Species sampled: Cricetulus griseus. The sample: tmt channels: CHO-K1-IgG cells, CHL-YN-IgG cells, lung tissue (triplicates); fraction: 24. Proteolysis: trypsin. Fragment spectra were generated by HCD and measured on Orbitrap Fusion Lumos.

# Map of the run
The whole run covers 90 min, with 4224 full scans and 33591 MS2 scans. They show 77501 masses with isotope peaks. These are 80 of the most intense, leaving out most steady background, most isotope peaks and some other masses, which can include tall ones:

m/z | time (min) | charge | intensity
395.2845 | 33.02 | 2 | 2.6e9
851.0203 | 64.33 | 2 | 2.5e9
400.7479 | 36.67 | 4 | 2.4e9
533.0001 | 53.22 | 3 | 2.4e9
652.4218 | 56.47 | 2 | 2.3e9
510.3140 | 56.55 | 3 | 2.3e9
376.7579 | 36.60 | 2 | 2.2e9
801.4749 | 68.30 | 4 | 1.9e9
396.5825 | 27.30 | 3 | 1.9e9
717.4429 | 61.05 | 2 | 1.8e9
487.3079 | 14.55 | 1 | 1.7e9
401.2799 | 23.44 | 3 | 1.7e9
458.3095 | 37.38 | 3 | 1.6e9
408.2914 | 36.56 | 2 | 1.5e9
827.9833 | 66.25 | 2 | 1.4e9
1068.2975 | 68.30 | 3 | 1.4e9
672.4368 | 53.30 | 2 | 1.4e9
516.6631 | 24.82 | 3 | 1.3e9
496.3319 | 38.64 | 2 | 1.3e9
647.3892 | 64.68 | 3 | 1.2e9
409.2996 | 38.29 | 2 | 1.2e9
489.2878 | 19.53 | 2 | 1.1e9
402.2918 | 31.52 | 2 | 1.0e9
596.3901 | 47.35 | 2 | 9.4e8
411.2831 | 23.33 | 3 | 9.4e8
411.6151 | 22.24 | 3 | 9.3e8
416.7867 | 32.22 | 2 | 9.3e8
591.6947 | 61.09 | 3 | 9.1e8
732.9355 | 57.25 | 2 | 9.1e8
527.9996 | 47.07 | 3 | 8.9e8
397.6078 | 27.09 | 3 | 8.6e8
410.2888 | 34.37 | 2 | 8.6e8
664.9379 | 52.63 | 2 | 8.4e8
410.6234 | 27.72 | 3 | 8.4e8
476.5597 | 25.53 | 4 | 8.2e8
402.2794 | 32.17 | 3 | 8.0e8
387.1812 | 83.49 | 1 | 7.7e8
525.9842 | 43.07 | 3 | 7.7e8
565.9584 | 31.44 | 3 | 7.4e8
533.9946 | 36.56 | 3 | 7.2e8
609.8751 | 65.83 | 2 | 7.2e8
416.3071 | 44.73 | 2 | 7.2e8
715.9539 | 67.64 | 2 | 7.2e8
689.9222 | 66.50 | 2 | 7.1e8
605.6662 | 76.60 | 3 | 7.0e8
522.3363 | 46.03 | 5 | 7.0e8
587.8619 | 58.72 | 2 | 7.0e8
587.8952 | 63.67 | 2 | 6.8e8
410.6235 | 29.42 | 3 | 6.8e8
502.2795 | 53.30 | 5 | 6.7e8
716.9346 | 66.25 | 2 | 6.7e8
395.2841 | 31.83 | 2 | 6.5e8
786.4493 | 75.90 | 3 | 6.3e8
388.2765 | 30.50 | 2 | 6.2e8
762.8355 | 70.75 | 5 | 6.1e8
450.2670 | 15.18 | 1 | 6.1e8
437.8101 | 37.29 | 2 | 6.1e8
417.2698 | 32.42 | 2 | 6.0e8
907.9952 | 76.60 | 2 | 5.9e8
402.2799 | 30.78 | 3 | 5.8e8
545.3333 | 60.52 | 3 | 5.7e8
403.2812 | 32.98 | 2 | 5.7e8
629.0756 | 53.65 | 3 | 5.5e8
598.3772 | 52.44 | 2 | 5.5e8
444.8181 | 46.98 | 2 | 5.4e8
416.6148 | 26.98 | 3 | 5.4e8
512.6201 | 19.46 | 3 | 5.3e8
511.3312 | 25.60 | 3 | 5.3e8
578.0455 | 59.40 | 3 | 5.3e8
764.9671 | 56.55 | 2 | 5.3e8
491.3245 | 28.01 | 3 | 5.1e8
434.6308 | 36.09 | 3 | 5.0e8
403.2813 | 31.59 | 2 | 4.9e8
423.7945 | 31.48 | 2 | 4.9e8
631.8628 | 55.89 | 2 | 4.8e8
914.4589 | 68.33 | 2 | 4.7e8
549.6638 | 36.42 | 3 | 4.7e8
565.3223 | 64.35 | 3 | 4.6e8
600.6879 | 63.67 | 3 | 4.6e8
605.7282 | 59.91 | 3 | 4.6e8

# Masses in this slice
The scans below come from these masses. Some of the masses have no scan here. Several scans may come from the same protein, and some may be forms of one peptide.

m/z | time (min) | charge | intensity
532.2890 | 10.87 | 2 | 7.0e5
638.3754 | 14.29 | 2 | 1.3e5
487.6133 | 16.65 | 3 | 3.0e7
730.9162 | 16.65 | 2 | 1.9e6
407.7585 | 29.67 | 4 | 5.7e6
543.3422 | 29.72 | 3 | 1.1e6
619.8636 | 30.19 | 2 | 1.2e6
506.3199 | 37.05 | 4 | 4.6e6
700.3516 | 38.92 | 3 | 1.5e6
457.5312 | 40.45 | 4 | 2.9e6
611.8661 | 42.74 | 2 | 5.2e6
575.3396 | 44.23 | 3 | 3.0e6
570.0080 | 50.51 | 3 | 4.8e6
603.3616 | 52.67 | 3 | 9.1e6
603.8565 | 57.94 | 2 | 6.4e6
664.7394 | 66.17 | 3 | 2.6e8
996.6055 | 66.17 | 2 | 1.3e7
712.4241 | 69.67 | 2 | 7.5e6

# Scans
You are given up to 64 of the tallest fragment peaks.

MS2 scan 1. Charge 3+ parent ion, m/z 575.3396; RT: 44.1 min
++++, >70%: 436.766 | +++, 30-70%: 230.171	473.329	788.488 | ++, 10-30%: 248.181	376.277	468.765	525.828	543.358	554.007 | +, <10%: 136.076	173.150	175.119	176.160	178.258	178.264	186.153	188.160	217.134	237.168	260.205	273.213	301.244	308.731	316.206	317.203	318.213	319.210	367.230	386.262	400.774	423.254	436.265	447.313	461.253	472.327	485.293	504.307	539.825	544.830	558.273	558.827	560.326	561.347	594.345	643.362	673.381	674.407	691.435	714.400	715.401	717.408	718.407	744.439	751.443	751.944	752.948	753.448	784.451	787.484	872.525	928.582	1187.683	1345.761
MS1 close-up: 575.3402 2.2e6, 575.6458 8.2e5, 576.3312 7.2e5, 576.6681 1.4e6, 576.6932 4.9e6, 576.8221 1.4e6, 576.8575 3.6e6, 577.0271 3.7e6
Top candidate: [TMT6plex]-M[Oxidation]K[TMT6plex]SDPFAPK[TMT6plex], almost certain, 99%
Annotation: 376.277: y1, 473.329: y2, 237.168: y2 2+, 691.435: y4, 788.488: y5, 674.407: y8 2+, 468.765: b4 2+, 872.525: b4-CH4SO, 1187.683: b7-CH4SO, 554.007: parent-CH4SO 3+, 560.326: internal K[TMT6plex]SD, 230.171: whole tag

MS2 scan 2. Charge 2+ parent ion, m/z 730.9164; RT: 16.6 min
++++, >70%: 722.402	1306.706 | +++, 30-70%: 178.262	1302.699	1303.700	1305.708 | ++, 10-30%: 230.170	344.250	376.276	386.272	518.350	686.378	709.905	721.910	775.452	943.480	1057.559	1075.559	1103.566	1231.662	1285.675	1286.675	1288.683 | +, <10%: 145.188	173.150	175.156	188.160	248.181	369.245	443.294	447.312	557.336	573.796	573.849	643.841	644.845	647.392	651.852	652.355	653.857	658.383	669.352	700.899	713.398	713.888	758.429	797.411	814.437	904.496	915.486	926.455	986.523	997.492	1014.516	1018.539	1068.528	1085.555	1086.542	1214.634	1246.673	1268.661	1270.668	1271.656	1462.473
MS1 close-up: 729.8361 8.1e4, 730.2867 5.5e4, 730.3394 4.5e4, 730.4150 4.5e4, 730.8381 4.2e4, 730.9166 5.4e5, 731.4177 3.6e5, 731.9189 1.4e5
Top candidate: [TMT6plex]-RGNEQEAAK[TMT6plex], almost certain, 99%
Annotation: 376.276: y1, 447.312: y2, 518.350: y3, 647.392: y4, 775.452: y5, 904.496: y6, 1018.539: y7, 1075.559: y8, 386.272: b1, 443.294: b2, 557.336: b3, 686.378: b4, 814.437: b5, 943.480: b6, 1014.516: b7, 1085.555: b8, 758.429: y5-NH3, 669.352: b4-NH3, 797.411: b5-NH3, 926.455: b6-NH3, 997.492: b7-NH3, 1068.528: b8-NH3, 658.383: a4, 915.486: a6, 986.523: a7, 1057.559: a8, 721.910: parent-H2O 2+, 722.402: parent-NH3 2+, 230.170: whole tag

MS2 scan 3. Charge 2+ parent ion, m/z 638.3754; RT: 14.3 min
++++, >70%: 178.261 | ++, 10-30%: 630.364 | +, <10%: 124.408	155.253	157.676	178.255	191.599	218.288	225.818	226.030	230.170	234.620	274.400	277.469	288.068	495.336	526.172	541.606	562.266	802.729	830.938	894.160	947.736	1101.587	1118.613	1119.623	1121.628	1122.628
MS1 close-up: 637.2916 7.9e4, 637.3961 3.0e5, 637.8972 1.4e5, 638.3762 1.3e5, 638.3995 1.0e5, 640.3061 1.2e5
Top candidate: no reliable match

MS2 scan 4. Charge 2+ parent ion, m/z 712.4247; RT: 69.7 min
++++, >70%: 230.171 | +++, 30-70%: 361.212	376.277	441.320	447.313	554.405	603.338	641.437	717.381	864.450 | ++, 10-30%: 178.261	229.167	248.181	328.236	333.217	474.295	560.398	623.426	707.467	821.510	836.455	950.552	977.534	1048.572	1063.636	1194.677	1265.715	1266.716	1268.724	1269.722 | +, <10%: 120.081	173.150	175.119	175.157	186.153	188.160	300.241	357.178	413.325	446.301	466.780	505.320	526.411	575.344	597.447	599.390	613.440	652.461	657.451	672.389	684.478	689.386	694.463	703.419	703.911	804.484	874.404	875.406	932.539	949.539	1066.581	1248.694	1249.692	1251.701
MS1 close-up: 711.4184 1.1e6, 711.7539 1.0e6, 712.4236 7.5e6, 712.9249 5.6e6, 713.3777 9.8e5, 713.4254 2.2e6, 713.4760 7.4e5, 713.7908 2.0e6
Top candidate: [TMT6plex]-MLENFLAK[TMT6plex], almost certain, 99%
Annotation: 376.277: y1, 447.313: y2, 560.398: y3, 707.467: y4, 821.510: y5, 950.552: y6, 1063.636: y7, 361.212: b1, 474.295: b2, 603.338: b3, 717.381: b4, 864.450: b5, 977.534: b6, 1048.572: b7, 804.484: y5-NH3, 932.539: y6-H2O, 466.780: y6-H2O 2+, 333.217: a1, 446.301: a2, 575.344: a3, 689.386: a4, 836.455: a5, 949.539: a6, 703.419: parent-H2O 2+, 703.911: parent-NH3 2+, 357.178: internal LEN, 120.081: imm(F), 230.171: whole tag

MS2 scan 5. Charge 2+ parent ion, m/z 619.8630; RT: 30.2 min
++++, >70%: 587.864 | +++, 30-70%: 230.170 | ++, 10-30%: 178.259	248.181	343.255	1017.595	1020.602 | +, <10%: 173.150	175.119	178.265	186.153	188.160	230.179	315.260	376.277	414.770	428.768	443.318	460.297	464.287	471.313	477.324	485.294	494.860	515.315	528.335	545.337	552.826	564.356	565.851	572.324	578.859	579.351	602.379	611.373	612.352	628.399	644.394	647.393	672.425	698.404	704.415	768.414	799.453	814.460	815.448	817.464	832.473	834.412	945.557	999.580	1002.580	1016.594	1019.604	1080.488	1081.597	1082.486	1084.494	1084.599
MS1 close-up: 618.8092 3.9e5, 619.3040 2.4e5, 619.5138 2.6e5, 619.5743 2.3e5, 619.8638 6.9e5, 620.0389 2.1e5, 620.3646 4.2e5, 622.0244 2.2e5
Top candidate: [TMT6plex]-LQGM[Oxidation]STK[TMT6plex], almost certain, 99%
Annotation: 376.277: y1, 477.324: y2, 564.356: y3, 768.414: y5, 343.255: b1, 471.313: b2, 528.335: b3, 460.297: y2-NH3, 647.393: y4-CH4SO, 704.415: y5-CH4SO, 832.473: y6-CH4SO, 611.373: b4-CH4SO, 698.404: b5-CH4SO, 799.453: b6-CH4SO, 315.260: a1, 443.318: a2, 587.864: parent-CH4SO 2+, 230.170: whole tag

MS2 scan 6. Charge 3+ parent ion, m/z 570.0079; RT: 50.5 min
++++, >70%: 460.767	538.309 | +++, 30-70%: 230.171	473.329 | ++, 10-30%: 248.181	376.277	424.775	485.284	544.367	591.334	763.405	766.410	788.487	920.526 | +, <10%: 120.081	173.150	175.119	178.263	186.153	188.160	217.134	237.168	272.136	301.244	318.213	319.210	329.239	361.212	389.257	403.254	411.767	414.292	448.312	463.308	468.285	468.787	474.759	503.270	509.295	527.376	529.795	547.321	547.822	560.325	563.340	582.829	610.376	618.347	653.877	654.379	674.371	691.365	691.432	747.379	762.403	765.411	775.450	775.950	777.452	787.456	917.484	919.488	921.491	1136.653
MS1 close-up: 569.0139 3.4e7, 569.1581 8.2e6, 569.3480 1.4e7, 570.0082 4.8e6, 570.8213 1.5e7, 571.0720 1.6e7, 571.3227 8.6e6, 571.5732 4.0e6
Compared with scan 1, this peptide measures about 16.00 Da lighter. Recurring here: that scan's y1, y2, y2 2+, y4 and y5. Moved by the same mass, divided by the ion's charge: that scan's b4 2+ to 460.767.
Top candidate: [TMT6plex]-MK[TMT6plex]SDPFAPK[TMT6plex], almost certain, 99%
Annotation: 376.277: y1, 473.329: y2, 237.168: y2 2+, 544.367: y3, 691.432: y4, 788.487: y5, 361.212: b1, 403.254: b3 2+, 920.526: b4, 460.767: b4 2+, 509.295: b5 2+, 582.829: b6 2+, 618.347: b7 2+, 560.325: internal K[TMT6plex]SD, 120.081: imm(F), 230.171: whole tag

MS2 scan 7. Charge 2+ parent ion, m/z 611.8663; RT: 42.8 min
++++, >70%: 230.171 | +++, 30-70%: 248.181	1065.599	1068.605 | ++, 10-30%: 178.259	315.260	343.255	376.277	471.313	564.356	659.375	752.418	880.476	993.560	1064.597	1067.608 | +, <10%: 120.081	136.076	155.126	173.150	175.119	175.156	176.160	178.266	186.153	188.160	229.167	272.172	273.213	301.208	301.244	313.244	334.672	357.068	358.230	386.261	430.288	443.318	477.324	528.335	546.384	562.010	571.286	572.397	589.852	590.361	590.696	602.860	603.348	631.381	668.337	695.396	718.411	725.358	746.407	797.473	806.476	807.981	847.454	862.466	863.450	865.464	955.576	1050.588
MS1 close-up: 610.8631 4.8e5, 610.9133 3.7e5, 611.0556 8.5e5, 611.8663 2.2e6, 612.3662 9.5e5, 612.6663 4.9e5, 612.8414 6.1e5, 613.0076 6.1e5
Compared with scan 5, this peptide measures about 15.99 Da lighter. The peaks in common include scan 5's b1, b2, b3, y1, y2 and y3. Shifted by that mass: scan 5's y5 to 752.418.
Top candidate: [TMT6plex]-LQGMSTK[TMT6plex], almost certain, 99%
Annotation: 376.277: y1, 477.324: y2, 564.356: y3, 695.396: y4, 752.418: y5, 880.476: y6, 343.255: b1, 471.313: b2, 528.335: b3, 659.375: b4, 746.407: b5, 847.454: b6, 862.466: y6-H2O, 863.450: y6-NH3, 315.260: a1, 443.318: a2, 631.381: a4, 718.411: a5, 602.860: parent-H2O 2+, 603.348: parent-NH3 2+, 230.171: whole tag

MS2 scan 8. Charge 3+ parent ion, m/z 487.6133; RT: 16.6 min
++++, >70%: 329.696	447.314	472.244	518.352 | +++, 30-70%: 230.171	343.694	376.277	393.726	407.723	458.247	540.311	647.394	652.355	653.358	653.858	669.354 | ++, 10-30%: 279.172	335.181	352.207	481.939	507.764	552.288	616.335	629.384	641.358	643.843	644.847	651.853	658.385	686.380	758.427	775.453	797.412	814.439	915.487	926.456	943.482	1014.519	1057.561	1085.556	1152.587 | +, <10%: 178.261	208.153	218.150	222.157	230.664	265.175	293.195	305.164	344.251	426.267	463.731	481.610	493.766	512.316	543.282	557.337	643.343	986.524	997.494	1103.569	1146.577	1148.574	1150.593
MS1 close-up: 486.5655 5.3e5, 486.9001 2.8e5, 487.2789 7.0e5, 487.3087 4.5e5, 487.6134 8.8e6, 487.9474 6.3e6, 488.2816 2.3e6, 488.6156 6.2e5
Same neutral mass as scan 2, in a different charge state and at about the same time. Recurring here: that scan's b6, b7, b8, y1, y2, y3, y4 and y5.
Top candidate: [TMT6plex]-RGNEQEAAK[TMT6plex], almost certain, 99%
Annotation: 376.277: y1, 447.314: y2, 518.352: y3, 647.394: y4, 775.453: y5, 557.337: b3, 279.172: b3 2+, 686.380: b4, 343.694: b4 2+, 814.439: b5, 407.723: b5 2+, 943.482: b6, 472.244: b6 2+, 1014.519: b7, 507.764: b7 2+, 1085.556: b8, 543.282: b8 2+, 629.384: y4-H2O, 758.427: y5-NH3, 426.267: b2-NH3, 540.311: b3-NH3, 669.354: b4-NH3, 335.181: b4-NH3 2+, 797.412: b5-NH3, 926.456: b6-NH3, 463.731: b6-NH3 2+, 997.494: b7-NH3, 658.385: a4, 915.487: a6, 986.524: a7, 1057.561: a8, 481.610: parent-H2O 3+, 481.939: parent-NH3 3+, 230.171: whole tag

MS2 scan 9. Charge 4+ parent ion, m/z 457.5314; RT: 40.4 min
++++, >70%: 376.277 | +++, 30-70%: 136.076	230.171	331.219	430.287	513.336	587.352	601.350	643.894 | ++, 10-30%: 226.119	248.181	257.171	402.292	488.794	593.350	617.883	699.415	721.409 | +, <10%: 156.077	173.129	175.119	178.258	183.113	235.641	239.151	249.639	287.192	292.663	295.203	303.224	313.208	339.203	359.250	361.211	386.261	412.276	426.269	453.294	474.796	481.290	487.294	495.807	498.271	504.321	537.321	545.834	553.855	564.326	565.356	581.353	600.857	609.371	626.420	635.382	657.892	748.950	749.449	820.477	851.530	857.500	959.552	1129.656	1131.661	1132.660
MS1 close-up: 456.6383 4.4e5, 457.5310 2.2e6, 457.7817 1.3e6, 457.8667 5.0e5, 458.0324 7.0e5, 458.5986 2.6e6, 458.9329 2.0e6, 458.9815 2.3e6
Top candidate: [TMT6plex]-TVYQVRPQLHK[TMT6plex], almost certain, 99%
Annotation: 376.277: y1, 513.336: y2, 257.171: y2 2+, 626.420: y3, 851.530: y5, 426.269: y5 2+, 504.321: y6 2+, 553.855: y7 2+, 617.883: y8 2+, 699.415: y9 2+, 748.950: y10 2+, 331.219: b1, 430.287: b2, 593.350: b3, 721.409: b4, 820.477: b5, 488.794: b6 2+, 537.321: b7 2+, 601.350: b8 2+, 657.892: b9 2+, 359.250: y1-NH3, 495.807: y6-NH3 2+, 609.371: y8-NH3 2+, 412.276: b2-H2O, 959.552: b6-NH3, 303.224: a1, 402.292: a2, 565.356: a3, 226.119: internal PQ, 339.203: internal PQL, 481.290: internal QVRP, 136.076: imm(Y), 230.171: whole tag, 749.449: y10 2+ isotope

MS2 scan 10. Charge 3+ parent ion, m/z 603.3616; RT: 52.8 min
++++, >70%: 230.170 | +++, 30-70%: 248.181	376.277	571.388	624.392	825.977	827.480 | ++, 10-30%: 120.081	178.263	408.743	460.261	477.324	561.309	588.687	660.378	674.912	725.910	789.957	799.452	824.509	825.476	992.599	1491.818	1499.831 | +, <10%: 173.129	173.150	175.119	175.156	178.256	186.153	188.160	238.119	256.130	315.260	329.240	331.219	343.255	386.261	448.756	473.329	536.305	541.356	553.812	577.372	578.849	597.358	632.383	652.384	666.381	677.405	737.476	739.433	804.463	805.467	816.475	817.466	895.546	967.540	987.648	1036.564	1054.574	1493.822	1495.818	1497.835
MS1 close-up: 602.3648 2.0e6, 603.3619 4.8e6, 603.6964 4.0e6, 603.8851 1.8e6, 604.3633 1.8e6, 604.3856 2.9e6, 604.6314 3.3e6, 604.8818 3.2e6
Top candidate: [TMT6plex]-TETVRPASIFTK[TMT6plex], almost certain, 99%
Annotation: 376.277: y1, 477.324: y2, 624.392: y3, 737.476: y4, 824.509: y5, 895.546: y6, 992.599: y7, 674.912: y10 2+, 739.433: y11 2+, 331.219: b1, 460.261: b2, 561.309: b3, 660.378: b4, 816.475: b5, 408.743: b5 2+, 536.305: b8 2+, 666.381: b10 2+, 799.452: b5-NH3, 448.756: b6-NH3 2+, 967.540: b7-NH3, 1054.574: b8-NH3, 632.383: a4, 597.358: parent-H2O 3+, 238.119: internal PAS-H2O, 256.130: internal PAS, 120.081: imm(F), 230.170: whole tag

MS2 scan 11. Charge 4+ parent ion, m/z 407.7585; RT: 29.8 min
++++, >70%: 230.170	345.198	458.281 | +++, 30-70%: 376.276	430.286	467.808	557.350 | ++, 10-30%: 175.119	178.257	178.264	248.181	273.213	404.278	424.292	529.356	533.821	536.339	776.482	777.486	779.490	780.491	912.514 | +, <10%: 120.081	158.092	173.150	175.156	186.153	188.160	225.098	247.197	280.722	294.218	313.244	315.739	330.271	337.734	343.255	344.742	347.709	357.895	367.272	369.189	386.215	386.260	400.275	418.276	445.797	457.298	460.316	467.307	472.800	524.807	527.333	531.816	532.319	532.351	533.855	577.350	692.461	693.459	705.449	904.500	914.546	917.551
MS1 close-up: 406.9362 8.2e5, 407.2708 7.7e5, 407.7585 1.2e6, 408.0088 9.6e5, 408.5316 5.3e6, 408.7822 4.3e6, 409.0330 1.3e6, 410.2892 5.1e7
Top candidate: [TMT6plex]-DLVHSNK[TMT6plex]K[TMT6plex], almost certain, 99%
Annotation: 376.276: y1, 367.272: y2 2+, 424.292: y3 2+, 467.808: y4 2+, 536.339: y5 2+, 357.895: y5 3+, 345.198: b1, 458.281: b2, 557.350: b3, 347.709: b4 2+, 527.333: y5-H2O 2+, 430.286: a2, 529.356: a3, 225.098: internal HS, 230.170: whole tag

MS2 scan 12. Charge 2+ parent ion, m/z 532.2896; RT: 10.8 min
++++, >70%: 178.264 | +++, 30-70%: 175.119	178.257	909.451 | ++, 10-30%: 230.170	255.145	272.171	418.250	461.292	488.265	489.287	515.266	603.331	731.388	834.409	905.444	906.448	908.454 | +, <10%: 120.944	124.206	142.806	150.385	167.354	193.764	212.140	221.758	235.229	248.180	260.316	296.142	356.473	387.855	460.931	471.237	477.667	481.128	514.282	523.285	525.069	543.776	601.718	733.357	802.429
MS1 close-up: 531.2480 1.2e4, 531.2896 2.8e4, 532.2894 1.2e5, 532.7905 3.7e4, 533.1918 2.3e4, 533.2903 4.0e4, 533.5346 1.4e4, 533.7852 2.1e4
Top candidate: [TMT6plex]-TSANQASR, highly likely, 95%
Annotation: 175.119: y1, 733.357: y7, 418.250: b2, 489.287: b3, 603.331: b4, 731.388: b5, 802.429: b6, 461.292: a3, 523.285: parent-H2O 2+, 230.170: whole tag

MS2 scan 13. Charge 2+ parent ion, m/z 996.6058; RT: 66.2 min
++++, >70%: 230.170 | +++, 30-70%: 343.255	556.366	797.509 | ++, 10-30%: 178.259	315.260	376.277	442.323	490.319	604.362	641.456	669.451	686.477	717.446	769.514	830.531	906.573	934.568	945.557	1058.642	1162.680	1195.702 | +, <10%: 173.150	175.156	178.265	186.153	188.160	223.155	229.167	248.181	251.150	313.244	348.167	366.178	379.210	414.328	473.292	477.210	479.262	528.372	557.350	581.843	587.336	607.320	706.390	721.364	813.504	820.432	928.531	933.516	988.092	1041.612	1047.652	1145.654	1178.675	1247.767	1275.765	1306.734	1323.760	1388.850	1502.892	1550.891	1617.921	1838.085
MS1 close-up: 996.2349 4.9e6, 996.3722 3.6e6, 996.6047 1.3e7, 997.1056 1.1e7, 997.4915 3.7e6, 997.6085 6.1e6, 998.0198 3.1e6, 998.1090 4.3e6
Top candidate: [TMT6plex]-LVNLQHLDLLNNK[TMT6plex], almost certain, 99%
Annotation: 376.277: y1, 490.319: y2, 604.362: y3, 717.446: y4, 830.531: y5, 945.557: y6, 1058.642: y7, 1195.702: y8, 1323.760: y9, 1550.891: y11, 343.255: b1, 442.323: b2, 556.366: b3, 669.451: b4, 797.509: b5, 934.568: b6, 1047.652: b7, 1162.680: b8, 581.843: b8 2+, 1275.765: b9, 1388.850: b10, 1502.892: b11, 473.292: y2-NH3, 587.336: y3-NH3, 813.504: y5-NH3, 928.531: y6-NH3, 1041.612: y7-NH3, 1178.675: y8-NH3, 1306.734: y9-NH3, 1145.654: b8-NH3, 315.260: a1, 414.328: a2, 528.372: a3, 641.456: a4, 769.514: a5, 906.573: a6, 1247.767: a9, 988.092: parent-NH3 2+, 223.155: internal HL-CO, 251.150: internal HL, 366.178: internal HLD, 379.210: internal LQH, 479.262: internal HLDL, 230.170: whole tag

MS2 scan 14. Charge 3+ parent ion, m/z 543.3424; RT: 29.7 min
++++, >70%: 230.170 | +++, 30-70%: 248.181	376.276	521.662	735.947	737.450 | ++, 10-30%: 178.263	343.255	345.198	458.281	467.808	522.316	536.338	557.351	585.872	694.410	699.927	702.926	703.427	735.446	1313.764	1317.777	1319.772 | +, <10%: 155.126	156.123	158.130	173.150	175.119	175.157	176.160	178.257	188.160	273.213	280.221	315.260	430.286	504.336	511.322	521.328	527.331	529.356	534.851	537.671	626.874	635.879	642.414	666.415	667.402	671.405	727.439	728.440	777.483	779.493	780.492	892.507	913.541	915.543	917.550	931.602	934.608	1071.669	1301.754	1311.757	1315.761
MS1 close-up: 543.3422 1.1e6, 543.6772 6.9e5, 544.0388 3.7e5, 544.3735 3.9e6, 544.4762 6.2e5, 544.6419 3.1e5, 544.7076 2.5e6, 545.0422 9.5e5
The same neutral mass as scan 11, at another charge and at about the same time. Shared peaks include scan 11's b1, b2, b3, y1, y4 2+ and y5 2+.
Top candidate: [TMT6plex]-DLVHSNK[TMT6plex]K[TMT6plex], almost certain, 99%
Annotation: 376.276: y1, 934.608: y4, 467.808: y4 2+, 1071.669: y5, 536.338: y5 2+, 585.872: y6 2+, 642.414: y7 2+, 345.198: b1, 458.281: b2, 557.351: b3, 694.410: b4, 626.874: b7 2+, 527.331: y5-H2O 2+, 430.286: a2, 529.356: a3, 666.415: a4, 537.671: parent-NH3 3+, 230.170: whole tag

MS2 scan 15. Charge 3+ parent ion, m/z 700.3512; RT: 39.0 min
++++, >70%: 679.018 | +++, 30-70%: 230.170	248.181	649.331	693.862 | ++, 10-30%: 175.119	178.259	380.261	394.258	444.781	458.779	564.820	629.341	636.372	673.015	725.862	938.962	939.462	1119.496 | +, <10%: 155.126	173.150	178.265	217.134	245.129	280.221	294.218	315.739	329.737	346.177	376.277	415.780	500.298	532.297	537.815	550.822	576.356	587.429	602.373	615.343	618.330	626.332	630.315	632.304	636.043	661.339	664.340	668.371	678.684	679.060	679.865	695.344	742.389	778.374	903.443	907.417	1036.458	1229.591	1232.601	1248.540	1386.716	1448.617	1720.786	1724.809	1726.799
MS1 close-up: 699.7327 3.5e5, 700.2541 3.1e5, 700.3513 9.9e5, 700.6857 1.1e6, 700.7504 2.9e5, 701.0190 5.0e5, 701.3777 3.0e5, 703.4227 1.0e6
Top candidate: [TMT6plex]-K[TMT6plex]AEEM[Oxidation]EEEPFTER, almost certain, 99%
Annotation: 175.119: y1, 649.331: y5, 778.374: y6, 907.417: y7, 1036.458: y8, 587.429: b1, 294.218: b1 2+, 329.737: b2 2+, 394.258: b3 2+, 458.779: b4 2+, 532.297: b5 2+, 661.339: b7 2+, 725.862: b8 2+, 632.304: y5-NH3, 1119.496: y9-CH4SO, 1248.540: y10-CH4SO, 1448.617: y12-CH4SO, 1386.716: b8-CH4SO, 679.018: parent-CH4SO 3+, 346.177: internal PFT, 230.170: whole tag

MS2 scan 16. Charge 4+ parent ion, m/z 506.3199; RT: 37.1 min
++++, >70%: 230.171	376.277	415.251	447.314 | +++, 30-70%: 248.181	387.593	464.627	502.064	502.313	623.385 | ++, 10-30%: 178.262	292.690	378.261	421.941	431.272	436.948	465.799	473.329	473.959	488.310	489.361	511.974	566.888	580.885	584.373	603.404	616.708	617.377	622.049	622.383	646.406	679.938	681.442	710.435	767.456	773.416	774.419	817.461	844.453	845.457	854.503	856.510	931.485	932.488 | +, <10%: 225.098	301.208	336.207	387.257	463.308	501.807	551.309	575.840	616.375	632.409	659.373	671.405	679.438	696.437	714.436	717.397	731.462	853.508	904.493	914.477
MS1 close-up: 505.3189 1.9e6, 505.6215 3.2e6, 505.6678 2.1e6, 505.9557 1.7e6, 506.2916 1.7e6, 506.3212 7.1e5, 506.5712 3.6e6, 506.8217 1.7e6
Top candidate: [TMT6plex]-K[TMT6plex]K[TMT6plex]SEMQNLK[TMT6plex], almost certain, 99%
Annotation: 376.277: y1, 489.361: y2, 603.404: y3, 731.462: y4, 580.885: b4 2+, 387.593: b4 3+, 646.406: b5 2+, 431.272: b5 3+, 710.435: b6 2+, 473.959: b6 3+, 767.456: b7 2+, 511.974: b7 3+, 714.436: y4-NH3, 502.064: parent-NH3 4+, 230.171: whole tag, 502.313: parent-NH3 4+ isotope

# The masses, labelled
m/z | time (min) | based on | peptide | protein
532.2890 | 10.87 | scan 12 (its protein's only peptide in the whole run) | [TMT6plex]-TSANQASR | Troap (rests on one peptide)
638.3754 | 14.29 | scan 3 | unknown | -
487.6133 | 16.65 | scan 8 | [TMT6plex]-RGNEQEAAK[TMT6plex] | Thrap3
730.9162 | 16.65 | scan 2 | [TMT6plex]-RGNEQEAAK[TMT6plex] | Thrap3
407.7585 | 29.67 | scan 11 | [TMT6plex]-DLVHSNK[TMT6plex]K[TMT6plex] | Thrap3
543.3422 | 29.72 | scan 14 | [TMT6plex]-DLVHSNK[TMT6plex]K[TMT6plex] | Thrap3
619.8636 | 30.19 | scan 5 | [TMT6plex]-LQGM[Oxidation]STK[TMT6plex] | Trim25
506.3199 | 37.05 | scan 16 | [TMT6plex]-K[TMT6plex]K[TMT6plex]SEMQNLK[TMT6plex] | Trim25
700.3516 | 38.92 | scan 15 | [TMT6plex]-K[TMT6plex]AEEM[Oxidation]EEEPFTER | Thrap3
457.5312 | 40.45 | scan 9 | [TMT6plex]-TVYQVRPQLHK[TMT6plex] | Trim25
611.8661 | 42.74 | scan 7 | [TMT6plex]-LQGMSTK[TMT6plex] | Trim25
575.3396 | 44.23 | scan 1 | [TMT6plex]-M[Oxidation]K[TMT6plex]SDPFAPK[TMT6plex] | Thrap3
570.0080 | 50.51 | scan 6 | [TMT6plex]-MK[TMT6plex]SDPFAPK[TMT6plex] | Thrap3
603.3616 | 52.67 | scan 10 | [TMT6plex]-TETVRPASIFTK[TMT6plex] | Cpt2
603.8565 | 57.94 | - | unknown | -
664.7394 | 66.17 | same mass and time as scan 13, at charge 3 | [TMT6plex]-LVNLQHLDLLNNK[TMT6plex] | Lrrc59
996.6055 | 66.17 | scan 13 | [TMT6plex]-LVNLQHLDLLNNK[TMT6plex] | Lrrc59
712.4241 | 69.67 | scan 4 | [TMT6plex]-MLENFLAK[TMT6plex] | Trim25

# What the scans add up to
- Scans 1, 2, 6, 8, 11, 14 and 15: 4 peptides of Thyroid hormone receptor-associated protein 3 (Thrap3, A0A8C2LF43). These scans cover residues 385-393, 482-494, 594-601 and 658-666 of its 952 residues.
- Scans 4, 5, 7, 9 and 16: 4 peptides of E3 ubiquitin/ISG15 ligase TRIM25 (Trim25, A0A8C2M594). These scans cover residues 55-65, 280-288, 310-316 and 444-451 of its 635 residues.